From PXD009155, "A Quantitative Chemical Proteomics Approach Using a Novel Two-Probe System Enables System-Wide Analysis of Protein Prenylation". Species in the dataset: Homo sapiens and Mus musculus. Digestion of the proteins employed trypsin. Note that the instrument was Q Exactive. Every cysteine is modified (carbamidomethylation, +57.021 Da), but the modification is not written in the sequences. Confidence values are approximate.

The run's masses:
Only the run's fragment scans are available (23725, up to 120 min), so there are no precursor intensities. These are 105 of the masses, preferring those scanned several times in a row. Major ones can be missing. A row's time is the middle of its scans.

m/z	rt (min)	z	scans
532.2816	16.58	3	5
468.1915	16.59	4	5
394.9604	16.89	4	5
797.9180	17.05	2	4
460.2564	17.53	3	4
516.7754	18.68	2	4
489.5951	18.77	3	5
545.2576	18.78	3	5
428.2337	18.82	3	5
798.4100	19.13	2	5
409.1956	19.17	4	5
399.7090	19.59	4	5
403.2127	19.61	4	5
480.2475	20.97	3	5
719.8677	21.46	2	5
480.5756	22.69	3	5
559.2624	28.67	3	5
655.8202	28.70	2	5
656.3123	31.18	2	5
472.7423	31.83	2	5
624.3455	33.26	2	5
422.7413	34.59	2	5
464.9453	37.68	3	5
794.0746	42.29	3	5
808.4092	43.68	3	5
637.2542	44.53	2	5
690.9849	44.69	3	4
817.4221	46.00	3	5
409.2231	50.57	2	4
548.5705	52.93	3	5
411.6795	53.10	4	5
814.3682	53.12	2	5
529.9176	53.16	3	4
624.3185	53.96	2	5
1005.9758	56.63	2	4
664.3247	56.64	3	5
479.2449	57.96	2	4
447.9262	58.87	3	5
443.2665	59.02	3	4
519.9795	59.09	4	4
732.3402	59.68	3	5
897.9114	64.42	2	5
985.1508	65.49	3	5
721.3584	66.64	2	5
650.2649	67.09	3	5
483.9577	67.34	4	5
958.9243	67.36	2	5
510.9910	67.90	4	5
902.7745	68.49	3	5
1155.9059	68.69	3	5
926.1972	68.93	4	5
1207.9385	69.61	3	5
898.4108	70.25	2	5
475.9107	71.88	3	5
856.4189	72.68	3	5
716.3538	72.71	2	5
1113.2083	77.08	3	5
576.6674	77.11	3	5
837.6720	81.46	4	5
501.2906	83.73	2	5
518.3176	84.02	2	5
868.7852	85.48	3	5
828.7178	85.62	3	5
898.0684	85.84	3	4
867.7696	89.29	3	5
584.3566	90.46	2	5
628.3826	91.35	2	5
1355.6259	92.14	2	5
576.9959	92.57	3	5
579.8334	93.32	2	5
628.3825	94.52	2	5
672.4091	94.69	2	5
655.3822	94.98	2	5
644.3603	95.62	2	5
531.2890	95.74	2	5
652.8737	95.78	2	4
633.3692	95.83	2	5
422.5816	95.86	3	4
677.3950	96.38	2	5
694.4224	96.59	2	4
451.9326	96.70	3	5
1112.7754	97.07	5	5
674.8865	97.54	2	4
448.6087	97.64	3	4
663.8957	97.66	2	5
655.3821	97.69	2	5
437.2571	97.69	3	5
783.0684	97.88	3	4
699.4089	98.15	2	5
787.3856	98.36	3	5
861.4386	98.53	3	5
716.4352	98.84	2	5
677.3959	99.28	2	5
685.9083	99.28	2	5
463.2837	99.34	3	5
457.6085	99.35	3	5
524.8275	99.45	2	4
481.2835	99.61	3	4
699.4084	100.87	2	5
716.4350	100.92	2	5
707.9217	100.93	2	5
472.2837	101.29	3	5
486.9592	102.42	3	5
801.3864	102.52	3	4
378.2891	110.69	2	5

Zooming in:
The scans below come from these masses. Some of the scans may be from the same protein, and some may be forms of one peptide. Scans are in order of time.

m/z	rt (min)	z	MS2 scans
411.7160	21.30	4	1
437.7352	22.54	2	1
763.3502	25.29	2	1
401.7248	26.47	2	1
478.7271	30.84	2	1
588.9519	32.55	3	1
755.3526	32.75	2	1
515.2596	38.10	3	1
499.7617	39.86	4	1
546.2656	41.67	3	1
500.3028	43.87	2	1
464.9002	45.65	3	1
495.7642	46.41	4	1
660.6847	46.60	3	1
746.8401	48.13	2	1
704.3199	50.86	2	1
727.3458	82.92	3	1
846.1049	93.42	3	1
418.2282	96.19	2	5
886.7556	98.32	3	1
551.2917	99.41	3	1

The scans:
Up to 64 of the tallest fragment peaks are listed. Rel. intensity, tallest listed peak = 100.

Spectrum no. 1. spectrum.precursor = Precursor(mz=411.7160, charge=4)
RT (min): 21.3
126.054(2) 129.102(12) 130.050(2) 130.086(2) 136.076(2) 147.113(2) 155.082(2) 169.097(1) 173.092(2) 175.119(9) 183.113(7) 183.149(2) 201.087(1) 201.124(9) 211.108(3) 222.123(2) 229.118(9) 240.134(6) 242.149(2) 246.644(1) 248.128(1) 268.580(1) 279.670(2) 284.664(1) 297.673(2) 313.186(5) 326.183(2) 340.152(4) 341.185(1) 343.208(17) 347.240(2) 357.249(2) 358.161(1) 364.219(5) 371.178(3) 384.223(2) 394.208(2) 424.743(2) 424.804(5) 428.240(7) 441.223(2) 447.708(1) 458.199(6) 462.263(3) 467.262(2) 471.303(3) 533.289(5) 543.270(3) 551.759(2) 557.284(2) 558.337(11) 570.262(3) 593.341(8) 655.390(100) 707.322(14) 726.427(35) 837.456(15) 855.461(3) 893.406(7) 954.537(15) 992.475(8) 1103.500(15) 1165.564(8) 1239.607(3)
Possible peptides: {"EKTAMEVEAPSKPAR": "99%"}
Protein: Uncharacterized protein C11orf98 (C11orf98, E9PRG8)
Peak assignments:
126.054(2)(?) 129.102(12)(?) 130.050(2)(?) 130.086(2)(?) 136.076(2)(?) 147.113(2)(?) 155.082(2)(internal TA-H2O) 169.097(1)(internal AP) 173.092(2)(internal TA) 175.119(9)(y_1+) 183.113(7)(?) 183.149(2)(?) 201.087(1)(internal EA) 201.124(9)(internal EV-CO) 211.108(3)(internal EV-H2O) 222.123(2)(?) 229.118(9)(internal EV) 240.134(6)(b_2-H2O+) 242.149(2)(?) 246.644(1)(?) 248.128(1)(?) 268.580(1)(?) 279.670(2)(y_5++) 284.664(1)(?) 297.673(2)(?) 313.186(5)(internal PSK) 326.183(2)(y_3-NH3+) 340.152(4)(internal EVE-H2O) 341.185(1)(b_3-H2O+) 343.208(17)(y_3+) 347.240(2)(?) 357.249(2)(?) 358.161(1)(internal EVE) 364.219(5)(?) 371.178(3)(?) 384.223(2)(internal APSK) 394.208(2)(?) 424.743(2)(?) 424.804(5)(?) 428.240(7)(y_8++) 441.223(2)(?) 447.708(1)(?) 458.199(6)(?) 462.263(3)(?) 467.262(2)(?) 471.303(3)(y_4+) 533.289(5)(y_10-H2O++) 543.270(3)(?) 551.759(2)(?) 557.284(2)(?) 558.337(11)(y_5+) 570.262(3)(?) 593.341(8)(?) 655.390(100)(y_6+) 707.322(14)(?) 726.427(35)(y_7+) 837.456(15)(y_8-H2O+) 855.461(3)(y_8+) 893.406(7)(?) 954.537(15)(y_9+) 992.475(8)(?) 1103.500(15)(?) 1165.564(8)(?) 1239.607(3)(?)
Another precursor seems to contribute: IQVWHEEHR (3+, m/z 411.88): b_2+ (242.149), y_3+ (441.223), y_4+ (570.262), y_5+ (707.322), y_6+ (893.406), y_7+ (992.475)

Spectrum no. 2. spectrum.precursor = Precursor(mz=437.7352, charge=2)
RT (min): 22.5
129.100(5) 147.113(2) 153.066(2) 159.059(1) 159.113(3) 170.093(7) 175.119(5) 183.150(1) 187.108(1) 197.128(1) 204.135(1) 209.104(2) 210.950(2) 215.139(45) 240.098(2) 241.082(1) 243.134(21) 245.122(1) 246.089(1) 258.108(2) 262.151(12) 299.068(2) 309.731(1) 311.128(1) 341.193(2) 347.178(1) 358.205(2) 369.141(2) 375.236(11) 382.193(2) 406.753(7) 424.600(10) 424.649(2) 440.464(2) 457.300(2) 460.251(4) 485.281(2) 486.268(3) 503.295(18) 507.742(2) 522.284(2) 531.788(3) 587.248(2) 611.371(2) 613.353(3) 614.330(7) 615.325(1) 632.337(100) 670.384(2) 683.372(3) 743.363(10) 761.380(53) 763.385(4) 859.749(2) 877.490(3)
Possible peptides: {"LEEQLSR": "99%"}
Protein: Protein Spindly (SPDL1, Q96EA4) (or a close relative)
Peak assignments:
129.100(5)(?) 147.113(2)(?) 153.066(2)(?) 159.059(1)(?) 159.113(3)(?) 170.093(7)(?) 175.119(5)(y_1+) 183.150(1)(?) 187.108(1)(?) 197.128(1)(?) 204.135(1)(?) 209.104(2)(?) 210.950(2)(?) 215.139(45)(a_2+) 240.098(2)(internal EQ-H2O) 241.082(1)(?) 243.134(21)(b_2+) 245.122(1)(y_2-NH3+) 246.089(1)(?) 258.108(2)(internal EQ) 262.151(12)(y_2+) 299.068(2)(?) 309.731(1)(?) 311.128(1)(?) 341.193(2)(?) 347.178(1)(?) 358.205(2)(y_3-NH3+) 369.141(2)(?) 375.236(11)(y_3+) 382.193(2)(?) 406.753(7)(?) 424.600(10)(?) 424.649(2)(?) 440.464(2)(?) 457.300(2)(?) 460.251(4)(?) 485.281(2)(y_4-H2O+) 486.268(3)(y_4-NH3+) 503.295(18)(y_4+) 507.742(2)(?) 522.284(2)(?) 531.788(3)(?) 587.248(2)(?) 611.371(2)(?) 613.353(3)(?) 614.330(7)(y_5-H2O+) 615.325(1)(?) 632.337(100)(y_5+) 670.384(2)(?) 683.372(3)(?) 743.363(10)(y_6-H2O+) 761.380(53)(y_6+) 763.385(4)(?) 859.749(2)(?) 877.490(3)(?)

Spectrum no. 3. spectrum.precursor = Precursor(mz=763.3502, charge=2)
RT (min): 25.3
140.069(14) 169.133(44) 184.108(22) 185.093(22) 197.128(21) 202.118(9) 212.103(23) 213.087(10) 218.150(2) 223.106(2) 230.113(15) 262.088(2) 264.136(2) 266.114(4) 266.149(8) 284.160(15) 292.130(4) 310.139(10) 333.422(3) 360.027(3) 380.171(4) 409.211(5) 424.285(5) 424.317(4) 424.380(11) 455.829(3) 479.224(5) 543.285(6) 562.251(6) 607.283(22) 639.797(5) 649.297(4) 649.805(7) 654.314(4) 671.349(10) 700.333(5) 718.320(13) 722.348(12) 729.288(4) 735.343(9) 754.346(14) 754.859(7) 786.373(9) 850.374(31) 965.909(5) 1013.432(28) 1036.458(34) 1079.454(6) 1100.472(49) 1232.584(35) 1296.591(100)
Possible peptides: {"QTPVSYDQGANM[+15.9949]AK": "99%"}
Protein: Rho-related GTP-binding protein RhoE (RND3, P61587)
Peak assignments:
140.069(14)(?) 169.133(44)(internal PV-CO) 184.108(22)(?) 185.093(22)(?) 197.128(21)(internal PV) 202.118(9)(a_2+) 212.103(23)(b_2-H2O+) 213.087(10)(b_2-NH3+) 218.150(2)(y_2+) 223.106(2)(?) 230.113(15)(b_2+) 262.088(2)(internal NM[+15.9949]) 264.136(2)(?) 266.114(4)(?) 266.149(8)(internal PVS-H2O) 284.160(15)(internal PVS) 292.130(4)(?) 310.139(10)(b_3-NH3+) 333.422(3)(?) 360.027(3)(?) 380.171(4)(?) 409.211(5)(b_4-NH3+) 424.285(5)(?) 424.317(4)(?) 424.380(11)(?) 455.829(3)(?) 479.224(5)(y_4+) 543.285(6)(y_6-CH4SO+) 562.251(6)(internal PVSYD) 607.283(22)(y_6+) 639.797(5)(y_12-H2O++) 649.297(4)(?) 649.805(7)(?) 654.314(4)(?) 671.349(10)(y_7-CH4SO+) 700.333(5)(?) 718.320(13)(y_7-NH3+) 722.348(12)(?) 729.288(4)(?) 735.343(9)(y_7+) 754.346(14)(precursor-H2O++) 754.859(7)(?) 786.373(9)(y_8-CH4SO+) 850.374(31)(y_8+) 965.909(5)(?) 1013.432(28)(y_9+) 1036.458(34)(?) 1079.454(6)(?) 1100.472(49)(y_10+) 1232.584(35)(y_12-CH4SO+) 1296.591(100)(y_12+)

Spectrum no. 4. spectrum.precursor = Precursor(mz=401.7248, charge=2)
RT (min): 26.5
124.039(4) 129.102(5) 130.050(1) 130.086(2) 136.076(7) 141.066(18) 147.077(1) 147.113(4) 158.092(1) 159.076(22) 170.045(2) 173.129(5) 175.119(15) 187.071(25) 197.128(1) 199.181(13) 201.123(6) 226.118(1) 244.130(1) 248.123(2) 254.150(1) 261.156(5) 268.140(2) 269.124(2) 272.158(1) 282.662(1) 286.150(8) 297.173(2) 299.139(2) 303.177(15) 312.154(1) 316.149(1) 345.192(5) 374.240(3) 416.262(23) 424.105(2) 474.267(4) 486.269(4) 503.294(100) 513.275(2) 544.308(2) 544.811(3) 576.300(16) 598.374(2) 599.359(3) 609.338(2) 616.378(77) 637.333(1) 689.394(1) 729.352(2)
Possible peptides: {"GELSIQR": "99%"}
Protein: Protein Spindly (SPDL1, Q96EA4)
Peak assignments:
124.039(4)(?) 129.102(5)(?) 130.050(1)(?) 130.086(2)(?) 136.076(7)(?) 141.066(18)(?) 147.077(1)(?) 147.113(4)(?) 158.092(1)(y_1-NH3+) 159.076(22)(a_2+) 170.045(2)(?) 173.129(5)(internal LS-CO) 175.119(15)(y_1+) 187.071(25)(b_2+) 197.128(1)(?) 199.181(13)(?) 201.123(6)(internal LS) 226.118(1)(?) 244.130(1)(?) 248.123(2)(?) 254.150(1)(?) 261.156(5)(?) 268.140(2)(?) 269.124(2)(?) 272.158(1)(a_3+) 282.662(1)(?) 286.150(8)(y_2-NH3+) 297.173(2)(?) 299.139(2)(?) 303.177(15)(y_2+) 312.154(1)(?) 316.149(1)(?) 345.192(5)(?) 374.240(3)(?) 416.262(23)(y_3+) 424.105(2)(?) 474.267(4)(?) 486.269(4)(y_4-NH3+) 503.294(100)(y_4+) 513.275(2)(?) 544.308(2)(?) 544.811(3)(?) 576.300(16)(?) 598.374(2)(?) 599.359(3)(?) 609.338(2)(?) 616.378(77)(y_5+) 637.333(1)(?) 689.394(1)(?) 729.352(2)(?)

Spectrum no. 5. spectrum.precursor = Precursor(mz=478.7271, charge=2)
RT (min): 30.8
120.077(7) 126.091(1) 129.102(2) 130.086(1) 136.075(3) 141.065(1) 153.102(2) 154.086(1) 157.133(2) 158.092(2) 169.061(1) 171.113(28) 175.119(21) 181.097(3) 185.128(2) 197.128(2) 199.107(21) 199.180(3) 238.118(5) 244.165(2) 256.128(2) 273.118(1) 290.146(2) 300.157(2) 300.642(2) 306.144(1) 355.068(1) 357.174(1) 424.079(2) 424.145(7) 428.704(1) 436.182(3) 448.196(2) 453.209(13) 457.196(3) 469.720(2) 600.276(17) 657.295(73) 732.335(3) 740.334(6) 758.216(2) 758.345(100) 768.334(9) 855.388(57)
Possible peptides: {"TPTGFYDR": "99%"}
Protein: Phosphorylase b kinase regulatory subunit beta (PHKB, Q93100)
Peak assignments:
120.077(7)(?) 126.091(1)(?) 129.102(2)(?) 130.086(1)(?) 136.075(3)(Y immonium) 141.065(1)(?) 153.102(2)(?) 154.086(1)(?) 157.133(2)(?) 158.092(2)(y_1-NH3+) 169.061(1)(?) 171.113(28)(a_2+) 175.119(21)(y_1+) 181.097(3)(b_2-H2O+) 185.128(2)(?) 197.128(2)(?) 199.107(21)(b_2+) 199.180(3)(?) 238.118(5)(internal PTG-H2O) 244.165(2)(?) 256.128(2)(internal PTG) 273.118(1)(y_2-NH3+) 290.146(2)(y_2+) 300.157(2)(b_3+) 300.642(2)(y_4++) 306.144(1)(internal TGF) 355.068(1)(?) 357.174(1)(b_4+) 424.079(2)(?) 424.145(7)(?) 428.704(1)(?) 436.182(3)(y_3-NH3+) 448.196(2)(?) 453.209(13)(y_3+) 457.196(3)(?) 469.720(2)(precursor-H2O++) 600.276(17)(y_4+) 657.295(73)(y_5+) 732.335(3)(?) 740.334(6)(y_6-H2O+) 758.216(2)(?) 758.345(100)(y_6+) 768.334(9)(?) 855.388(57)(y_7+)

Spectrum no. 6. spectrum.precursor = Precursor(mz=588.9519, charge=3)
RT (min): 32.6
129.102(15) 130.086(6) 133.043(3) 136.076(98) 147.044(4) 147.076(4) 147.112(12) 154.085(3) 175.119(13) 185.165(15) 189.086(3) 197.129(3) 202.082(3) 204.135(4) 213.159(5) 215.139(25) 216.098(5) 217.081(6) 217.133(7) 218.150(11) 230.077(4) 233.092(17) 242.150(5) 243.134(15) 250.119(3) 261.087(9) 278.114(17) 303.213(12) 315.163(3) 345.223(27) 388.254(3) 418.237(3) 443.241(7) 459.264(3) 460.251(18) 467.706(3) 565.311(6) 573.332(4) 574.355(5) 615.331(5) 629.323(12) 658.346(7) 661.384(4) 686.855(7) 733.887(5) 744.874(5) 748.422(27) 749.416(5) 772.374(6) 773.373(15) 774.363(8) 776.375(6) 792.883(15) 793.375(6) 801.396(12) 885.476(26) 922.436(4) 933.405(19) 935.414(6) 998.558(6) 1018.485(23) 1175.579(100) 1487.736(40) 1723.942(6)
Possible peptides: {"YNN[+0.9840]GSTELHSSSVGLAK": "99%"}
Protein: Phosphorylase b kinase regulatory subunit beta (PHKB, Q93100)
Peak assignments:
129.102(15)(y_1-H2O+) 130.086(6)(y_1-NH3+) 133.043(3)(?) 136.076(98)(Y immonium) 147.044(4)(?) 147.076(4)(?) 147.112(12)(y_1+) 154.085(3)(?) 175.119(13)(?) 185.165(15)(?) 189.086(3)(internal ST) 197.129(3)(?) 202.082(3)(internal NN[+0.9840]-CO) 204.135(4)(?) 213.159(5)(?) 215.139(25)(internal EL-CO) 216.098(5)(?) 217.081(6)(?) 217.133(7)(?) 218.150(11)(y_2+) 230.077(4)(internal NN[+0.9840]) 233.092(17)(?) 242.150(5)(internal GLA) 243.134(15)(internal EL) 250.119(3)(a_2+) 261.087(9)(b_2-NH3+) 278.114(17)(b_2+) 303.213(12)(?) 315.163(3)(?) 345.223(27)(?) 388.254(3)(y_4+) 418.237(3)(?) 443.241(7)(y_9++) 459.264(3)(?) 460.251(18)(?) 467.706(3)(?) 565.311(6)(?) 573.332(4)(?) 574.355(5)(y_6+) 615.331(5)(?) 629.323(12)(?) 658.346(7)(y_13++) 661.384(4)(y_7+) 686.855(7)(y_14++) 733.887(5)(?) 744.874(5)(?) 748.422(27)(y_8+) 749.416(5)(?) 772.374(6)(?) 773.373(15)(?) 774.363(8)(b_15++) 776.375(6)(?) 792.883(15)(y_16-NH3++) 793.375(6)(?) 801.396(12)(y_16++) 885.476(26)(y_9+) 922.436(4)(?) 933.405(19)(?) 935.414(6)(?) 998.558(6)(y_10+) 1018.485(23)(?) 1175.579(100)(?) 1487.736(40)(y_15+) 1723.942(6)(?)

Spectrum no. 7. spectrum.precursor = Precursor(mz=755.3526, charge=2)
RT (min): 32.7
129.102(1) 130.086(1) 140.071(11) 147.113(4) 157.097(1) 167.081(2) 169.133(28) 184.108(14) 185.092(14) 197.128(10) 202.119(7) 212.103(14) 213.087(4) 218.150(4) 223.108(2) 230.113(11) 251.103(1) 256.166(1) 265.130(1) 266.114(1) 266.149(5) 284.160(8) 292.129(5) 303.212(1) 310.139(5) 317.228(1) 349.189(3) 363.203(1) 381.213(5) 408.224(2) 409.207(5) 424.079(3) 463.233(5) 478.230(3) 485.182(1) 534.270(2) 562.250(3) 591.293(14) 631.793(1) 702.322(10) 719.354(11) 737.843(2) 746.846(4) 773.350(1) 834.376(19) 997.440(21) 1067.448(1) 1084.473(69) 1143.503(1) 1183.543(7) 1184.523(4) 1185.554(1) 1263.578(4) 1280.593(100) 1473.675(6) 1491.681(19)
Relative to scan 3, this peptide measures about 16.00 Da lighter. The peaks in common include that scan's b_2+ and y_2+. Shifted by that mass: that scan's y_4+ to 463.233, y_6+ to 591.293, y_7+ to 719.354, y_8+ to 834.376, y_9+ to 997.440.
Possible peptides: {"QTPVSYDQGANMAK": "99%"}
Protein: Rho-related GTP-binding protein RhoE (RND3, P61587)
Peak assignments:
129.102(1)(y_1-H2O+) 130.086(1)(y_1-NH3+) 140.071(11)(?) 147.113(4)(y_1+) 157.097(1)(?) 167.081(2)(?) 169.133(28)(internal PV-CO) 184.108(14)(?) 185.092(14)(?) 197.128(10)(internal PV) 202.119(7)(a_2+) 212.103(14)(b_2-H2O+) 213.087(4)(b_2-NH3+) 218.150(4)(y_2+) 223.108(2)(internal SY-CO) 230.113(11)(b_2+) 251.103(1)(internal SY) 256.166(1)(?) 265.130(1)(?) 266.114(1)(?) 266.149(5)(internal PVS-H2O) 284.160(8)(internal PVS) 292.129(5)(?) 303.212(1)(?) 310.139(5)(b_3-NH3+) 317.228(1)(?) 349.189(3)(y_3+) 363.203(1)(?) 381.213(5)(?) 408.224(2)(b_4-H2O+) 409.207(5)(b_4-NH3+) 424.079(3)(?) 463.233(5)(y_4+) 478.230(3)(?) 485.182(1)(?) 534.270(2)(y_5+) 562.250(3)(internal PVSYD) 591.293(14)(y_6+) 631.793(1)(y_12-H2O++) 702.322(10)(y_7-NH3+) 719.354(11)(y_7+) 737.843(2)(?) 746.846(4)(precursor-NH3++) 773.350(1)(b_7-H2O+) 834.376(19)(y_8+) 997.440(21)(y_9+) 1067.448(1)(y_10-NH3+) 1084.473(69)(y_10+) 1143.503(1)(b_11-H2O+) 1183.543(7)(y_11+) 1184.523(4)(?) 1185.554(1)(?) 1263.578(4)(?) 1280.593(100)(y_12+) 1473.675(6)(?) 1491.681(19)(?)

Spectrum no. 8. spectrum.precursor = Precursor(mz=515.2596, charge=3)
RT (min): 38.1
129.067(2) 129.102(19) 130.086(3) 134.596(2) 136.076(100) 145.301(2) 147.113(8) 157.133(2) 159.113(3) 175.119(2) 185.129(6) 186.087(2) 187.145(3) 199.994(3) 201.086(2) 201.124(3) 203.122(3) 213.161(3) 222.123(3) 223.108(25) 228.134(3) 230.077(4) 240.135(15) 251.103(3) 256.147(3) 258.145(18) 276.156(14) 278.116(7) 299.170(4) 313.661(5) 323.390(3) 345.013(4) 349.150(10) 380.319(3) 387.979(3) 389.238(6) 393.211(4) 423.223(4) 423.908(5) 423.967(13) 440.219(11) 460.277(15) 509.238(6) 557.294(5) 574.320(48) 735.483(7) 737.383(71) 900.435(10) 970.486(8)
Possible peptides: {"EKEAVSYYNALEK": "99%"}
Protein: Protein Spindly (SPDL1, Q96EA4)
Peak assignments:
129.067(2)(?) 129.102(19)(y_1-H2O+) 130.086(3)(y_1-NH3+) 134.596(2)(?) 136.076(100)(Y immonium) 145.301(2)(?) 147.113(8)(y_1+) 157.133(2)(internal AL-CO) 159.113(3)(?) 175.119(2)(?) 185.129(6)(internal AL) 186.087(2)(internal NA) 187.145(3)(?) 199.994(3)(?) 201.086(2)(internal EA) 201.124(3)(?) 203.122(3)(?) 213.161(3)(?) 222.123(3)(?) 223.108(25)(internal SY-CO) 228.134(3)(?) 230.077(4)(?) 240.135(15)(b_2-H2O+) 251.103(3)(internal SY) 256.147(3)(?) 258.145(18)(b_2+) 276.156(14)(y_2+) 278.116(7)(internal YN) 299.170(4)(internal NAL) 313.661(5)(b_6-H2O++) 323.390(3)(?) 345.013(4)(?) 349.150(10)(internal YNA) 380.319(3)(?) 387.979(3)(?) 389.238(6)(y_3+) 393.211(4)(?) 423.223(4)(?) 423.908(5)(?) 423.967(13)(?) 440.219(11)(b_4-H2O+) 460.277(15)(y_4+) 509.238(6)(?) 557.294(5)(b_5+) 574.320(48)(y_5+) 735.483(7)(?) 737.383(71)(y_6+) 900.435(10)(?) 970.486(8)(?)

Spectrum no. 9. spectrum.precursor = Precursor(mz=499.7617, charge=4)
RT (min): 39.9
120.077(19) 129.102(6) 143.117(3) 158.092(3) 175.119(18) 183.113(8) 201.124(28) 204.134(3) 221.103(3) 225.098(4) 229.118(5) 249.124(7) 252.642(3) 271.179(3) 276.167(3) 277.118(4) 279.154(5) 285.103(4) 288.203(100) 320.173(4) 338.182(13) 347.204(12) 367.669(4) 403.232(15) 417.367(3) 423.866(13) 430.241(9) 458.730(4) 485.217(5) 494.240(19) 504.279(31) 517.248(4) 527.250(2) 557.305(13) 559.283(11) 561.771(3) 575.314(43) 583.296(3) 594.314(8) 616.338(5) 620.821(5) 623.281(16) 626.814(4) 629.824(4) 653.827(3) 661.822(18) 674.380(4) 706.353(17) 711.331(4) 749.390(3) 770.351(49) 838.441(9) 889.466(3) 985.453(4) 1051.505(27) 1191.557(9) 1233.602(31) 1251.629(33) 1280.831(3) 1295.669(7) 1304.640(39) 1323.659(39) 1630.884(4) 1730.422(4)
Possible peptides: {"ISHM[+15.9949]PSRPELSAVATDLR": "99%"}
Protein: Rho-related GTP-binding protein RhoE (RND3, P61587)
Peak assignments:
120.077(19)(?) 129.102(6)(?) 143.117(3)(?) 158.092(3)(y_1-NH3+) 175.119(18)(y_1+) 183.113(8)(b_2-H2O+) 201.124(28)(b_2+) 204.134(3)(?) 221.103(3)(?) 225.098(4)(internal SH) 229.118(5)(?) 249.124(7)(?) 252.642(3)(y_4++) 271.179(3)(y_2-NH3+) 276.167(3)(?) 277.118(4)(?) 279.154(5)(y_5-H2O++) 285.103(4)(internal HM[+15.9949]) 288.203(100)(y_2+) 320.173(4)(b_3-H2O+) 338.182(13)(b_3+) 347.204(12)(?) 367.669(4)(?) 403.232(15)(y_3+) 417.367(3)(?) 423.866(13)(?) 430.241(9)(?) 458.730(4)(?) 485.217(5)(b_4+) 494.240(19)(?) 504.279(31)(y_4+) 517.248(4)(b_9-H2O++) 527.250(2)(?) 557.305(13)(y_5-H2O+) 559.283(11)(?) 561.771(3)(?) 575.314(43)(y_5+) 583.296(3)(?) 594.314(8)(?) 616.338(5)(?) 620.821(5)(?) 623.281(16)(?) 626.814(4)(?) 629.824(4)(?) 653.827(3)(?) 661.822(18)(b_12++) 674.380(4)(y_6+) 706.353(17)(?) 711.331(4)(?) 749.390(3)(?) 770.351(49)(?) 838.441(9)(?) 889.466(3)(y_16-H2O++) 985.453(4)(?) 1051.505(27)(b_9+) 1191.557(9)(?) 1233.602(31)(b_11-H2O+) 1251.629(33)(b_11+) 1280.831(3)(?) 1295.669(7)(?) 1304.640(39)(b_12-H2O+) 1323.659(39)(?) 1630.884(4)(?) 1730.422(4)(?)
Another precursor seems to contribute: EVFEM[+15.9949]ATR (2+, m/z 499.73): b_2+ (229.118), y_2+ (276.167), y_3+ (347.204), y_4+ (494.240), y_5+ (623.281), y_6+ (770.351)

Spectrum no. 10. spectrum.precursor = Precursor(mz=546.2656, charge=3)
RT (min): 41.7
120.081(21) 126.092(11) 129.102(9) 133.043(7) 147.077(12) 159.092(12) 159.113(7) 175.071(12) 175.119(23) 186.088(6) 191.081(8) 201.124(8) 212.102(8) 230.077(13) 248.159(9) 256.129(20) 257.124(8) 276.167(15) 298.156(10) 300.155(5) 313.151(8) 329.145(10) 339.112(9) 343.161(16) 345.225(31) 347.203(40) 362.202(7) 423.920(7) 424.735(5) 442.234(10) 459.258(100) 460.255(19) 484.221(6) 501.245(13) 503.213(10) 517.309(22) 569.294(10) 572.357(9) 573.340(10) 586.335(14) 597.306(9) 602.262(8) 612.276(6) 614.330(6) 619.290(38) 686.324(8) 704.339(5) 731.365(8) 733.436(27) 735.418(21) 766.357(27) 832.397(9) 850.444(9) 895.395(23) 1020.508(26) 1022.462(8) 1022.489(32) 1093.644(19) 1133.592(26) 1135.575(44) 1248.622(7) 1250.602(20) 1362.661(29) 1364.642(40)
Possible peptides: {"WKGEIQEFCPNTK": "99%"}
Protein: Rho-related GTP-binding protein RhoE (RND3, P61587)
Peak assignments:
120.081(21)(F immonium) 126.092(11)(?) 129.102(9)(y_1-H2O+) 133.043(7)(C(cam) immonium) 147.077(12)(?) 159.092(12)(W immonium) 159.113(7)(?) 175.071(12)(?) 175.119(23)(?) 186.088(6)(?) 191.081(8)(?) 201.124(8)(?) 212.102(8)(?) 230.077(13)(?) 248.159(9)(y_2+) 256.129(20)(?) 257.124(8)(?) 276.167(15)(?) 298.156(10)(b_2-NH3+) 300.155(5)(internal GEI) 313.151(8)(internal PNT) 329.145(10)(?) 339.112(9)(?) 343.161(16)(?) 345.225(31)(?) 347.203(40)(?) 362.202(7)(y_3+) 423.920(7)(?) 424.735(5)(?) 442.234(10)(y_4-NH3+) 459.258(100)(y_4+) 460.255(19)(?) 484.221(6)(b_4-NH3+) 501.245(13)(b_4+) 503.213(10)(?) 517.309(22)(?) 569.294(10)(?) 572.357(9)(?) 573.340(10)(?) 586.335(14)(a_5+) 597.306(9)(b_5-NH3+) 602.262(8)(y_5-NH3+) 612.276(6)(?) 614.330(6)(b_5+) 619.290(38)(y_5+) 686.324(8)(b_11-H2O++) 704.339(5)(?) 731.365(8)(?) 733.436(27)(?) 735.418(21)(?) 766.357(27)(y_6+) 832.397(9)(?) 850.444(9)(?) 895.395(23)(y_7+) 1020.508(26)(?) 1022.462(8)(?) 1022.489(32)(?) 1093.644(19)(?) 1133.592(26)(?) 1135.575(44)(?) 1248.622(7)(?) 1250.602(20)(?) 1362.661(29)(?) 1364.642(40)(?)

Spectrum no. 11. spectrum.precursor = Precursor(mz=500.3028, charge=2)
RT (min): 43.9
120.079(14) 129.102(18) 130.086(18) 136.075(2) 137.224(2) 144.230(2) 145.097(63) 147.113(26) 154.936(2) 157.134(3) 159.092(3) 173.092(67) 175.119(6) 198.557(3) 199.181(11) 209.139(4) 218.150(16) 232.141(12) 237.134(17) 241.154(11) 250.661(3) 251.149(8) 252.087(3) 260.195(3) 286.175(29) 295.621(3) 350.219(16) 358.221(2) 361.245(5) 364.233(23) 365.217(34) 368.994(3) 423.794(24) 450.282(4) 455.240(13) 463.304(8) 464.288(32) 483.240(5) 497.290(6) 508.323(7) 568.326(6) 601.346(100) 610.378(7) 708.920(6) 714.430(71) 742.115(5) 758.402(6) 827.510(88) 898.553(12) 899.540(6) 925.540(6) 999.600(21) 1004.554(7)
Possible peptides: {"TALLHVFAK": "99%"}
Protein: Rho-related GTP-binding protein RhoE (RND3, P61587)
Peak assignments:
120.079(14)(F immonium) 129.102(18)(y_1-H2O+) 130.086(18)(y_1-NH3+) 136.075(2)(?) 137.224(2)(?) 144.230(2)(?) 145.097(63)(a_2+) 147.113(26)(y_1+) 154.936(2)(?) 157.134(3)(?) 159.092(3)(?) 173.092(67)(b_2+) 175.119(6)(?) 198.557(3)(?) 199.181(11)(?) 209.139(4)(internal HV-CO) 218.150(16)(y_2+) 232.141(12)(?) 237.134(17)(internal HV) 241.154(11)(?) 250.661(3)(?) 251.149(8)(internal LH) 252.087(3)(?) 260.195(3)(?) 286.175(29)(b_3+) 295.621(3)(?) 350.219(16)(internal LHV) 358.221(2)(?) 361.245(5)(?) 364.233(23)(internal LLH) 365.217(34)(y_3+) 368.994(3)(?) 423.794(24)(?) 450.282(4)(?) 455.240(13)(internal HVFA) 463.304(8)(internal LLHV) 464.288(32)(y_4+) 483.240(5)(?) 497.290(6)(internal LHVF) 508.323(7)(?) 568.326(6)(?) 601.346(100)(y_5+) 610.378(7)(?) 708.920(6)(?) 714.430(71)(y_6+) 742.115(5)(?) 758.402(6)(?) 827.510(88)(y_7+) 898.553(12)(y_8+) 899.540(6)(?) 925.540(6)(?) 999.600(21)(precursor+) 1004.554(7)(?)

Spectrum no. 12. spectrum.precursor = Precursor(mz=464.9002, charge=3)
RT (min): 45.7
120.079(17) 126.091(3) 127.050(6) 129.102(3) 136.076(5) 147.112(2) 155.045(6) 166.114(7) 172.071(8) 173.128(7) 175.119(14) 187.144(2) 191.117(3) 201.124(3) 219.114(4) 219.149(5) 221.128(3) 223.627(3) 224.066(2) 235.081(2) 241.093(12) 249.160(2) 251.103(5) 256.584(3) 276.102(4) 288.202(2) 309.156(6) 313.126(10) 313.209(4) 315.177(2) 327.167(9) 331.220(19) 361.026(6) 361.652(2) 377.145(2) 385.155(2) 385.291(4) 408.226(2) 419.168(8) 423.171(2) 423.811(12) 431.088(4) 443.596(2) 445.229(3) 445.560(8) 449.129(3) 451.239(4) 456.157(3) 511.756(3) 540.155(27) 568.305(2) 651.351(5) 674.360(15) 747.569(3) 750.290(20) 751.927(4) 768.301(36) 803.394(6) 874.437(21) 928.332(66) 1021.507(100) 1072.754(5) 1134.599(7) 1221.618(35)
Possible peptides: {"GNSLFAEVEDRR": "99%"}
Protein: Protein Spindly (SPDL1, Q96EA4)
Peak assignments:
120.079(17)(F immonium) 126.091(3)(?) 127.050(6)(?) 129.102(3)(?) 136.076(5)(?) 147.112(2)(?) 155.045(6)(b_2-NH3+) 166.114(7)(y_2++) 172.071(8)(b_2+) 173.128(7)(internal SL-CO) 175.119(14)(y_1+) 187.144(2)(?) 191.117(3)(internal FA-CO) 201.124(3)(internal SL) 219.114(4)(internal FA) 219.149(5)(?) 221.128(3)(?) 223.627(3)(y_3++) 224.066(2)(?) 235.081(2)(?) 241.093(12)(b_3-H2O+) 249.160(2)(?) 251.103(5)(?) 256.584(3)(?) 276.102(4)(?) 288.202(2)(?) 309.156(6)(?) 313.126(10)(?) 313.209(4)(y_2-H2O+) 315.177(2)(?) 327.167(9)(?) 331.220(19)(y_2+) 361.026(6)(?) 361.652(2)(?) 377.145(2)(?) 385.155(2)(?) 385.291(4)(?) 408.226(2)(?) 419.168(8)(?) 423.171(2)(?) 423.811(12)(?) 431.088(4)(?) 443.596(2)(?) 445.229(3)(?) 445.560(8)(?) 449.129(3)(?) 451.239(4)(?) 456.157(3)(?) 511.756(3)(?) 540.155(27)(?) 568.305(2)(?) 651.351(5)(?) 674.360(15)(y_5+) 747.569(3)(?) 750.290(20)(?) 751.927(4)(?) 768.301(36)(?) 803.394(6)(y_6+) 874.437(21)(y_7+) 928.332(66)(?) 1021.507(100)(y_8+) 1072.754(5)(?) 1134.599(7)(y_9+) 1221.618(35)(y_10+)

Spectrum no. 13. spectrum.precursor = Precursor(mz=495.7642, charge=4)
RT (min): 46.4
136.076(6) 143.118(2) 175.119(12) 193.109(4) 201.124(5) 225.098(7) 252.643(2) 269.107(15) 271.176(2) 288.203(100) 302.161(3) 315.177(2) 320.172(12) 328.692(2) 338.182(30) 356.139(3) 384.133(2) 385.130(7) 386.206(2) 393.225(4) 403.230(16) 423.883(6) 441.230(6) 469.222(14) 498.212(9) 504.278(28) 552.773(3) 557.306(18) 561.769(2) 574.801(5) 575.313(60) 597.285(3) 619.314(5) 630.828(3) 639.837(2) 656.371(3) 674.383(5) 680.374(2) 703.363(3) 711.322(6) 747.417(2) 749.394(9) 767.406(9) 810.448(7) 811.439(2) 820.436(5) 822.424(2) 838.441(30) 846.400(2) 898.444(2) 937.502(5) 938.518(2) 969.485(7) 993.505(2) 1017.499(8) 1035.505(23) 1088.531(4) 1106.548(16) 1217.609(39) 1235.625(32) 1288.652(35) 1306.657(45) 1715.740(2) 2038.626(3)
Against scan 9, this peptide measures about 15.99 Da lighter. The peaks in common include scan 9's b_3+, y_1+, y_2+, y_3+, y_4+, y_4++, y_5+ and y_6+. Shifted by that mass: scan 9's b_4+ to 469.222, b_9+ to 1035.505, b_11+ to 1235.625.
Possible peptides: {"ISHMPSRPELSAVATDLR": "99%"}
Protein: Rho-related GTP-binding protein RhoE (RND3, P61587)
Peak assignments:
136.076(6)(?) 143.118(2)(?) 175.119(12)(y_1+) 193.109(4)(?) 201.124(5)(b_2+) 225.098(7)(internal SH) 252.643(2)(y_4++) 269.107(15)(internal HM) 271.176(2)(y_2-NH3+) 288.203(100)(y_2+) 302.161(3)(?) 315.177(2)(?) 320.172(12)(b_3-H2O+) 328.692(2)(y_6-H2O++) 338.182(30)(b_3+) 356.139(3)(internal SHM) 384.133(2)(?) 385.130(7)(?) 386.206(2)(y_3-NH3+) 393.225(4)(?) 403.230(16)(y_3+) 423.883(6)(?) 441.230(6)(a_4+) 469.222(14)(b_4+) 498.212(9)(?) 504.278(28)(y_4+) 552.773(3)(?) 557.306(18)(y_5-H2O+) 561.769(2)(?) 574.801(5)(b_10++) 575.313(60)(y_5+) 597.285(3)(?) 619.314(5)(?) 630.828(3)(?) 639.837(2)(?) 656.371(3)(y_6-H2O+) 674.383(5)(y_6+) 680.374(2)(internal PSRPEL) 703.363(3)(b_13++) 711.322(6)(?) 747.417(2)(?) 749.394(9)(?) 767.406(9)(?) 810.448(7)(?) 811.439(2)(?) 820.436(5)(?) 822.424(2)(?) 838.441(30)(?) 846.400(2)(?) 898.444(2)(?) 937.502(5)(?) 938.518(2)(?) 969.485(7)(?) 993.505(2)(?) 1017.499(8)(b_9-H2O+) 1035.505(23)(b_9+) 1088.531(4)(?) 1106.548(16)(?) 1217.609(39)(b_11-H2O+) 1235.625(32)(b_11+) 1288.652(35)(b_12-H2O+) 1306.657(45)(b_12+) 1715.740(2)(?) 2038.626(3)(?)

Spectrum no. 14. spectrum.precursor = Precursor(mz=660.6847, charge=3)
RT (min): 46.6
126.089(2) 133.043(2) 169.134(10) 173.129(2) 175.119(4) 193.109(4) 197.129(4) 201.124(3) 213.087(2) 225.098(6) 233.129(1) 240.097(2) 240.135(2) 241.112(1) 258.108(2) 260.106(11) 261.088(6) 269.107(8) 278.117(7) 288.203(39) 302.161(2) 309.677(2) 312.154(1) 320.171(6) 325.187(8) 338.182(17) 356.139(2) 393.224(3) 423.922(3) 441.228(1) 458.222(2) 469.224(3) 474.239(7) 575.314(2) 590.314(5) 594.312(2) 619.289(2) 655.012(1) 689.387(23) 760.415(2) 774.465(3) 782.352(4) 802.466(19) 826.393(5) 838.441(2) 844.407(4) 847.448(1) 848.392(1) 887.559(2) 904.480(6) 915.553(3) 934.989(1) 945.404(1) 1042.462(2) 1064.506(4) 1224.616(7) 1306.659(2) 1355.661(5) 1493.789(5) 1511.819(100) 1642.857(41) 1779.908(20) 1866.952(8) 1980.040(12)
Same neutral mass as scan 13, at another charge and at about the same time. Shared peaks include that scan's b_2+, b_3+, b_4+, b_12+, y_1+, y_2+ and y_5+.
Possible peptides: {"ISHMPSRPELSAVATDLR": "90%"}
Protein: Rho-related GTP-binding protein RhoE (RND3, P61587)
Peak assignments:
126.089(2)(?) 133.043(2)(?) 169.134(10)(?) 173.129(2)(a_2+) 175.119(4)(y_1+) 193.109(4)(?) 197.129(4)(?) 201.124(3)(b_2+) 213.087(2)(?) 225.098(6)(internal SH) 233.129(1)(?) 240.097(2)(?) 240.135(2)(?) 241.112(1)(internal HM-CO) 258.108(2)(?) 260.106(11)(?) 261.088(6)(?) 269.107(8)(internal HM) 278.117(7)(?) 288.203(39)(y_2+) 302.161(2)(?) 309.677(2)(?) 312.154(1)(?) 320.171(6)(b_3-H2O+) 325.187(8)(?) 338.182(17)(b_3+) 356.139(2)(internal SHM) 393.224(3)(?) 423.922(3)(?) 441.228(1)(a_4+) 458.222(2)(?) 469.224(3)(b_4+) 474.239(7)(?) 575.314(2)(y_5+) 590.314(5)(?) 594.312(2)(?) 619.289(2)(?) 655.012(1)(precursor-NH3+++) 689.387(23)(?) 760.415(2)(?) 774.465(3)(?) 782.352(4)(?) 802.466(19)(?) 826.393(5)(?) 838.441(2)(?) 844.407(4)(?) 847.448(1)(?) 848.392(1)(?) 887.559(2)(?) 904.480(6)(?) 915.553(3)(?) 934.989(1)(?) 945.404(1)(?) 1042.462(2)(?) 1064.506(4)(?) 1224.616(7)(?) 1306.659(2)(b_12+) 1355.661(5)(?) 1493.789(5)(?) 1511.819(100)(y_14+) 1642.857(41)(y_15+) 1779.908(20)(y_16+) 1866.952(8)(y_17+) 1980.040(12)(precursor+)

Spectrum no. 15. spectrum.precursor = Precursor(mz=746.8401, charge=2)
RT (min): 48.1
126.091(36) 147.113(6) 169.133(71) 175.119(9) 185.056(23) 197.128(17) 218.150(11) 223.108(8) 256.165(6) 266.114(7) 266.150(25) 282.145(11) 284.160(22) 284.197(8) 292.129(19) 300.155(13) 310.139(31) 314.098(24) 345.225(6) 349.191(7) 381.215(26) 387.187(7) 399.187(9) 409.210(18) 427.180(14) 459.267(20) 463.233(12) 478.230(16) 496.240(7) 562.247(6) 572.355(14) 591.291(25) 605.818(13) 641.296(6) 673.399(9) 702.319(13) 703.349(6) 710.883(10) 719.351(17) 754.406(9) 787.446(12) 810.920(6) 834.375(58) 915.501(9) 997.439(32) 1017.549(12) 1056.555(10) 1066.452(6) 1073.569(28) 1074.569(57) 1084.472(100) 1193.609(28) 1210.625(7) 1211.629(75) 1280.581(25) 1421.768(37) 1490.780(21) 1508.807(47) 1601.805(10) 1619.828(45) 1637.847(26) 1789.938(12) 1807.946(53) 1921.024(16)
Relative to scan 7, the neutral mass is about 17.03 Da lighter. Shared peaks include that scan's y_2+, y_3+, y_4+, y_6+, y_7+, y_8+, y_9+ and y_10+.
Possible peptides: {"[-17.0265]-QTPVSYDQGANMAK": "99%"}
Protein: Rho-related GTP-binding protein RhoE (RND3, P61587)
Peak assignments:
126.091(36)(?) 147.113(6)(y_1+) 169.133(71)(?) 175.119(9)(?) 185.056(23)(?) 197.128(17)(?) 218.150(11)(y_2+) 223.108(8)(?) 256.165(6)(?) 266.114(7)(?) 266.150(25)(internal PVS-H2O) 282.145(11)(a_3+) 284.160(22)(internal PVS) 284.197(8)(?) 292.129(19)(b_3-H2O+) 300.155(13)(?) 310.139(31)(b_3+) 314.098(24)(?) 345.225(6)(?) 349.191(7)(y_3+) 381.215(26)(a_4+) 387.187(7)(?) 399.187(9)(?) 409.210(18)(b_4+) 427.180(14)(?) 459.267(20)(?) 463.233(12)(y_4+) 478.230(16)(b_5-H2O+) 496.240(7)(b_5+) 562.247(6)(internal PVSYD) 572.355(14)(?) 591.291(25)(y_6+) 605.818(13)(?) 641.296(6)(b_6-H2O+) 673.399(9)(?) 702.319(13)(y_7-NH3+) 703.349(6)(?) 710.883(10)(?) 719.351(17)(y_7+) 754.406(9)(?) 787.446(12)(?) 810.920(6)(?) 834.375(58)(y_8+) 915.501(9)(?) 997.439(32)(y_9+) 1017.549(12)(?) 1056.555(10)(?) 1066.452(6)(y_10-H2O+) 1073.569(28)(?) 1074.569(57)(?) 1084.472(100)(y_10+) 1193.609(28)(?) 1210.625(7)(?) 1211.629(75)(?) 1280.581(25)(?) 1421.768(37)(?) 1490.780(21)(?) 1508.807(47)(?) 1601.805(10)(?) 1619.828(45)(?) 1637.847(26)(?) 1789.938(12)(?) 1807.946(53)(?) 1921.024(16)(?)

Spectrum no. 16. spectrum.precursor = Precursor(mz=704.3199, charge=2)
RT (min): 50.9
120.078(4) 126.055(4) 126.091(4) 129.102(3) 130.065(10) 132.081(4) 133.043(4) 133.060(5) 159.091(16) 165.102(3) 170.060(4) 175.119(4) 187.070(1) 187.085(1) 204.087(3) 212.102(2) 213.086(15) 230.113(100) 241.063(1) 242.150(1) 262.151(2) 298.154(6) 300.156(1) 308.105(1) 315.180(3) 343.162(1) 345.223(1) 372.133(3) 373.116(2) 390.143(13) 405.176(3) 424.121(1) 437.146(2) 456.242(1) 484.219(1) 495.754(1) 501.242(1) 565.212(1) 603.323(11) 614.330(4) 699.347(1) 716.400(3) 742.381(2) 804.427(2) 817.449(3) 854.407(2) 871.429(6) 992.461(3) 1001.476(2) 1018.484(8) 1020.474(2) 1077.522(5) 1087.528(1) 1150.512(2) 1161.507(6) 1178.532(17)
Compared with scan 10, the neutral mass is about 229.15 Da lighter. Recurring here: that scan's b_4+ and b_5+. Shifted by that mass: that scan's y_4+ to 230.113 (y_2+ here), y_5+ to 390.143 (y_3+ here).
Possible peptides: {"WKGEIQEFCPN": "99%"}
Protein: Rho-related GTP-binding protein RhoE (RND3, P61587)
Peak assignments:
120.078(4)(F immonium) 126.055(4)(?) 126.091(4)(?) 129.102(3)(?) 130.065(10)(?) 132.081(4)(?) 133.043(4)(C(cam) immonium) 133.060(5)(y_1+) 159.091(16)(W immonium) 165.102(3)(?) 170.060(4)(?) 175.119(4)(?) 187.070(1)(internal GE) 187.085(1)(?) 204.087(3)(?) 212.102(2)(y_2-H2O+) 213.086(15)(y_2-NH3+) 230.113(100)(y_2+) 241.063(1)(?) 242.150(1)(internal IQ) 262.151(2)(?) 298.154(6)(b_2-NH3+) 300.156(1)(internal GEI) 308.105(1)(internal FC) 315.180(3)(b_2+) 343.162(1)(?) 345.223(1)(?) 372.133(3)(y_3-H2O+) 373.116(2)(y_3-NH3+) 390.143(13)(y_3+) 405.176(3)(internal QEF) 424.121(1)(?) 437.146(2)(internal EFC) 456.242(1)(?) 484.219(1)(b_4-NH3+) 495.754(1)(?) 501.242(1)(b_4+) 565.212(1)(?) 603.323(11)(?) 614.330(4)(b_5+) 699.347(1)(?) 716.400(3)(?) 742.381(2)(b_6+) 804.427(2)(?) 817.449(3)(?) 854.407(2)(b_7-NH3+) 871.429(6)(b_7+) 992.461(3)(?) 1001.476(2)(b_8-NH3+) 1018.484(8)(b_8+) 1020.474(2)(?) 1077.522(5)(?) 1087.528(1)(?) 1150.512(2)(?) 1161.507(6)(b_9-NH3+) 1178.532(17)(b_9+)

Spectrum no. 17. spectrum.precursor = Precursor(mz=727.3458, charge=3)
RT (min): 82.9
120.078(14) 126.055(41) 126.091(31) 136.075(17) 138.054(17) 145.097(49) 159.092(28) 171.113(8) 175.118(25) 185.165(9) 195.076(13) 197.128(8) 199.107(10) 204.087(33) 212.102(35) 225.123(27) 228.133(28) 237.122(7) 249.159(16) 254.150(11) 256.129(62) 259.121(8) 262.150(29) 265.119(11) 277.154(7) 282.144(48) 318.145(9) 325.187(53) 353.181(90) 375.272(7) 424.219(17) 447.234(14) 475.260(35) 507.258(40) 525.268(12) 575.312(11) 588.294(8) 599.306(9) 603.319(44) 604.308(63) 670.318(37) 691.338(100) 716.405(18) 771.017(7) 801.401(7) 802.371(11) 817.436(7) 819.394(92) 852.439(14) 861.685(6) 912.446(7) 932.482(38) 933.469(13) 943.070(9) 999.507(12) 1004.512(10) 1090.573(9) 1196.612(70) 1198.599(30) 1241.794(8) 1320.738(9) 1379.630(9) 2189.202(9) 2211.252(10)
Possible peptides: {"[-17.0265]-QIGAATYIECSALQSENSVR": "98%"}
Protein: Rho-related GTP-binding protein RhoE (RND3, P61587)
Peak assignments:
120.078(14)(?) 126.055(41)(?) 126.091(31)(?) 136.075(17)(Y immonium) 138.054(17)(?) 145.097(49)(?) 159.092(28)(?) 171.113(8)(internal IG) 175.118(25)(y_1+) 185.165(9)(?) 195.076(13)(?) 197.128(8)(a_2+) 199.107(10)(?) 204.087(33)(?) 212.102(35)(?) 225.123(27)(b_2+) 228.133(28)(?) 237.122(7)(?) 249.159(16)(internal YI-CO) 254.150(11)(a_3+) 256.129(62)(?) 259.121(8)(?) 262.150(29)(?) 265.119(11)(b_3-NH3+) 277.154(7)(internal YI) 282.144(48)(b_3+) 318.145(9)(?) 325.187(53)(a_4+) 353.181(90)(b_4+) 375.272(7)(?) 424.219(17)(b_5+) 447.234(14)(?) 475.260(35)(y_4+) 507.258(40)(b_6-H2O+) 525.268(12)(b_6+) 575.312(11)(?) 588.294(8)(?) 599.306(9)(?) 603.319(44)(?) 604.308(63)(y_5+) 670.318(37)(b_7-H2O+) 691.338(100)(y_6+) 716.405(18)(?) 771.017(7)(?) 801.401(7)(b_8+) 802.371(11)(y_7-NH3+) 817.436(7)(?) 819.394(92)(y_7+) 852.439(14)(?) 861.685(6)(?) 912.446(7)(b_9-H2O+) 932.482(38)(y_8+) 933.469(13)(?) 943.070(9)(?) 999.507(12)(?) 1004.512(10)(?) 1090.573(9)(?) 1196.612(70)(?) 1198.599(30)(?) 1241.794(8)(?) 1320.738(9)(?) 1379.630(9)(y_12+) 2189.202(9)(?) 2211.252(10)(?)

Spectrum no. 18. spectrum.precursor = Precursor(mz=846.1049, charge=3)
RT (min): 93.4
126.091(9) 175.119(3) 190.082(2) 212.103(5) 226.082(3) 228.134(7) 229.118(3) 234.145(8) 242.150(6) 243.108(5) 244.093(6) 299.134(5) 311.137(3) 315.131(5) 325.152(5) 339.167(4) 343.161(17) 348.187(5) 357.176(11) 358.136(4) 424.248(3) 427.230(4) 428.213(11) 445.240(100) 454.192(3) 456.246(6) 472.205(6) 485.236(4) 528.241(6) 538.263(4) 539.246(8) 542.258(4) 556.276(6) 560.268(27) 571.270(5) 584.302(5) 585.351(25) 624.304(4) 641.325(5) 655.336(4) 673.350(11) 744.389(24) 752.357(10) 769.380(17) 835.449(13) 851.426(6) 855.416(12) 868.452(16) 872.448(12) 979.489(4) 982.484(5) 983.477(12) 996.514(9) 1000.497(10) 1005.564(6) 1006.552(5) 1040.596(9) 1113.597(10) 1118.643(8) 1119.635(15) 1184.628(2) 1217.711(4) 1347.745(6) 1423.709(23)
Possible peptides: {"VANQDLQVQLDQALQQALDPNSK": "99%"}
Protein: Protein Spindly (SPDL1, Q96EA4)
Peak assignments:
126.091(9)(?) 175.119(3)(?) 190.082(2)(?) 212.103(5)(internal PN) 226.082(3)(?) 228.134(7)(internal QV) 229.118(3)(internal DL) 234.145(8)(y_2+) 242.150(6)(internal LQ) 243.108(5)(internal NQ) 244.093(6)(internal QD) 299.134(5)(internal PNS) 311.137(3)(?) 315.131(5)(internal DQA) 325.152(5)(?) 339.167(4)(?) 343.161(17)(?) 348.187(5)(y_3+) 357.176(11)(internal QDL) 358.136(4)(internal NQD) 424.248(3)(?) 427.230(4)(y_4-H2O+) 428.213(11)(y_4-NH3+) 445.240(100)(y_4+) 454.192(3)(?) 456.246(6)(internal DLQV) 472.205(6)(?) 485.236(4)(internal QDLQ) 528.241(6)(b_5+) 538.263(4)(?) 539.246(8)(?) 542.258(4)(y_5-H2O+) 556.276(6)(?) 560.268(27)(y_5+) 571.270(5)(?) 584.302(5)(y_11-NH3++) 585.351(25)(?) 624.304(4)(b_6-NH3+) 641.325(5)(b_6+) 655.336(4)(y_6-H2O+) 673.350(11)(y_6+) 744.389(24)(y_7+) 752.357(10)(b_7-NH3+) 769.380(17)(b_7+) 835.449(13)(?) 851.426(6)(b_8-NH3+) 855.416(12)(y_8-NH3+) 868.452(16)(b_8+) 872.448(12)(y_8+) 979.489(4)(b_9-NH3+) 982.484(5)(?) 983.477(12)(y_9-NH3+) 996.514(9)(b_9+) 1000.497(10)(y_9+) 1005.564(6)(?) 1006.552(5)(?) 1040.596(9)(?) 1113.597(10)(y_10+) 1118.643(8)(?) 1119.635(15)(?) 1184.628(2)(y_11+) 1217.711(4)(?) 1347.745(6)(?) 1423.709(23)(b_13+)

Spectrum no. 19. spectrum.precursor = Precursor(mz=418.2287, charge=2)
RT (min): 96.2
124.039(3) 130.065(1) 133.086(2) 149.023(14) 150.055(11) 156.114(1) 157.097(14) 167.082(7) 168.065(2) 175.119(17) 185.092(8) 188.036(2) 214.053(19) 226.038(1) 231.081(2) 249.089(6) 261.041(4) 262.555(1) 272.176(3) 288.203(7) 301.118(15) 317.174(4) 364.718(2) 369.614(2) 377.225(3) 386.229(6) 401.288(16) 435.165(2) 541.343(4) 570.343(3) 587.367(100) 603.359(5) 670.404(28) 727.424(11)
Possible peptides: none found

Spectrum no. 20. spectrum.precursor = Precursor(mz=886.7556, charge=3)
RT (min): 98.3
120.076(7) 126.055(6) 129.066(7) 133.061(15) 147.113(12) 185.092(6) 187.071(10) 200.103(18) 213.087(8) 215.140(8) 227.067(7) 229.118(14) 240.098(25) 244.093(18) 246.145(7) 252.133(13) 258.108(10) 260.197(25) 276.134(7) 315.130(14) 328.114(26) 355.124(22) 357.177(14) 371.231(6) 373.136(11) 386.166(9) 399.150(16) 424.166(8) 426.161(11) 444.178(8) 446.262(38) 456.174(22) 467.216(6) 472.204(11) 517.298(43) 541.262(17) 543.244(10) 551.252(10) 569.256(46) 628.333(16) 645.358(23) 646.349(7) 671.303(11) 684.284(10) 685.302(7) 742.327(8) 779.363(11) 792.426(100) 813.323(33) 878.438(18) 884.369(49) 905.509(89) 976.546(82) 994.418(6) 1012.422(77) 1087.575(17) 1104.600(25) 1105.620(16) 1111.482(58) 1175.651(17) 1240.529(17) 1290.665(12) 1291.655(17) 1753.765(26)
Possible peptides: {"DPDAGIDEAQVEQDAQALFQAGELK": "99%"}
Protein: Annexin A5 (ANXA5, P08758)
Peak assignments:
120.076(7)(?) 126.055(6)(?) 129.066(7)(internal AG) 133.061(15)(?) 147.113(12)(y_1+) 185.092(6)(a_2+) 187.071(10)(internal DA) 200.103(18)(internal AQ) 213.087(8)(b_2+) 215.140(8)(?) 227.067(7)(?) 229.118(14)(internal ID) 240.098(25)(internal EQ-H2O) 244.093(18)(internal QD) 246.145(7)(?) 252.133(13)(?) 258.108(10)(internal EQ) 260.197(25)(y_2+) 276.134(7)(internal FQ) 315.130(14)(internal QDA) 328.114(26)(b_3+) 355.124(22)(internal EQD-H2O) 357.177(14)(internal QVE) 371.231(6)(y_3-H2O+) 373.136(11)(internal EQD) 386.166(9)(internal DAQA) 399.150(16)(b_4+) 424.166(8)(?) 426.161(11)(?) 444.178(8)(?) 446.262(38)(y_4+) 456.174(22)(b_5+) 467.216(6)(?) 472.204(11)(internal VEQD) 517.298(43)(y_5+) 541.262(17)(a_6+) 543.244(10)(?) 551.252(10)(b_6-H2O+) 569.256(46)(b_6+) 628.333(16)(y_6-NH3+) 645.358(23)(y_6+) 646.349(7)(?) 671.303(11)(?) 684.284(10)(b_7+) 685.302(7)(?) 742.327(8)(?) 779.363(11)(?) 792.426(100)(y_7+) 813.323(33)(b_8+) 878.438(18)(?) 884.369(49)(b_9+) 905.509(89)(y_8+) 976.546(82)(y_9+) 994.418(6)(b_10-H2O+) 1012.422(77)(b_10+) 1087.575(17)(y_10-NH3+) 1104.600(25)(y_10+) 1105.620(16)(?) 1111.482(58)(b_11+) 1175.651(17)(y_11+) 1240.529(17)(b_12+) 1290.665(12)(y_12+) 1291.655(17)(?) 1753.765(26)(b_17+)

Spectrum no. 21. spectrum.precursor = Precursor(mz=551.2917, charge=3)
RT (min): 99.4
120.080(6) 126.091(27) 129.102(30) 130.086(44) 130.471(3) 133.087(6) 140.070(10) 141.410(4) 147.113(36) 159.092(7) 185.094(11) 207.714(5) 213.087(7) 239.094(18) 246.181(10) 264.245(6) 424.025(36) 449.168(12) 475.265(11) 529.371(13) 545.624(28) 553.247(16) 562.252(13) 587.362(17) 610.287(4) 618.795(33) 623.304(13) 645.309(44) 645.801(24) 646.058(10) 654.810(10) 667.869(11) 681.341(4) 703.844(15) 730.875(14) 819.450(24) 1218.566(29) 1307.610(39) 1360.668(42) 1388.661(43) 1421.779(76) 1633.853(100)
Possible peptides: {"ETSGNLEQLLLAVVK + a calcium ion in place of two protons (+37.947 Da) (site open)": "40%", "none of these": "60%"}
Protein: Annexin A5 (ANXA5, P08758), if the peptide is right
Peak assignments:
120.080(6)(?) 126.091(27)(?) 129.102(30)(y_1-H2O+) 130.086(44)(y_1-NH3+) 130.471(3)(?) 133.087(6)(?) 140.070(10)(?) 141.410(4)(?) 147.113(36)(y_1+) 159.092(7)(?) 185.094(11)(?) 207.714(5)(?) 213.087(7)(b_2-H2O+) 239.094(18)(?) 246.181(10)(y_2+) 264.245(6)(?) 424.025(36)(?) 449.168(12)(?) 475.265(11)(?) 529.371(13)(y_5+) 545.624(28)(?) 553.247(16)(?) 562.252(13)(?) 587.362(17)(?) 610.287(4)(?) 618.795(33)(?) 623.304(13)(?) 645.309(44)(?) 645.801(24)(?) 646.058(10)(?) 654.810(10)(?) 667.869(11)(y_12++) 681.341(4)(?) 703.844(15)(?) 730.875(14)(?) 819.450(24)(?) 1218.566(29)(b_11-H2O+) 1307.610(39)(b_12+) 1360.668(42)(?) 1388.661(43)(b_13-H2O+) 1421.779(76)(y_13+) 1633.853(100)(?)

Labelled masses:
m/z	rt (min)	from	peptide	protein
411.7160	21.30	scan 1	EKTAMEVEAPSKPAR	C11orf98
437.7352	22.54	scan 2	LEEQLSR	SPDL1 (or a close relative)
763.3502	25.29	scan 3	QTPVSYDQGANM[+15.9949]AK	RND3
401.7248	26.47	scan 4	GELSIQR	SPDL1
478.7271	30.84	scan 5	TPTGFYDR	PHKB
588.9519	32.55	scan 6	YNN[+0.9840]GSTELHSSSVGLAK	PHKB
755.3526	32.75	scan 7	QTPVSYDQGANMAK	RND3
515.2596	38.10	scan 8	EKEAVSYYNALEK	SPDL1
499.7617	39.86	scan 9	ISHM[+15.9949]PSRPELSAVATDLR	RND3
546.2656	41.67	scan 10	WKGEIQEFCPNTK	RND3
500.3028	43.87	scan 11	TALLHVFAK	RND3
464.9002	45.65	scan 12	GNSLFAEVEDRR	SPDL1
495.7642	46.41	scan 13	ISHMPSRPELSAVATDLR	RND3
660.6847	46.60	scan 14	ISHMPSRPELSAVATDLR	RND3
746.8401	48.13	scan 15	[-17.0265]-QTPVSYDQGANMAK	RND3
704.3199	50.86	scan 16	WKGEIQEFCPN	RND3
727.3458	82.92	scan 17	[-17.0265]-QIGAATYIECSALQSENSVR	RND3
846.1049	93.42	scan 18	VANQDLQVQLDQALQQALDPNSK	SPDL1
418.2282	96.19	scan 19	unknown	-
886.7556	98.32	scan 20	DPDAGIDEAQVEQDAQALFQAGELK	ANXA5
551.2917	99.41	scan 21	ETSGNLEQLLLAVVK, carrying a calcium ion in place of two protons (+37.947 Da) at an undetermined site (only a guess)	ANXA5, if the peptide is right

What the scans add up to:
- Scans 2, 4, 8, 12 and 18: 5 peptides of Protein Spindly (SPDL1, Q96EA4). These scans cover residues 94-100, 216-228, 231-265 and 387-393 of its 605 residues. 1 of the peptides could also come from a close relative.
- Scans 3, 7, 9, 10, 11, 13, 14, 15, 16 and 17: 6 peptides of Rho-related GTP-binding protein RhoE (RND3, P61587). These scans cover residues 37-45, 117-129, 154-187 and 217-234 of its 244 residues.
- Scans 5 and 6: 2 peptides of Phosphorylase b kinase regulatory subunit beta (PHKB, Q93100). These scans cover residues 227-243 and 937-944 of its 1093 residues.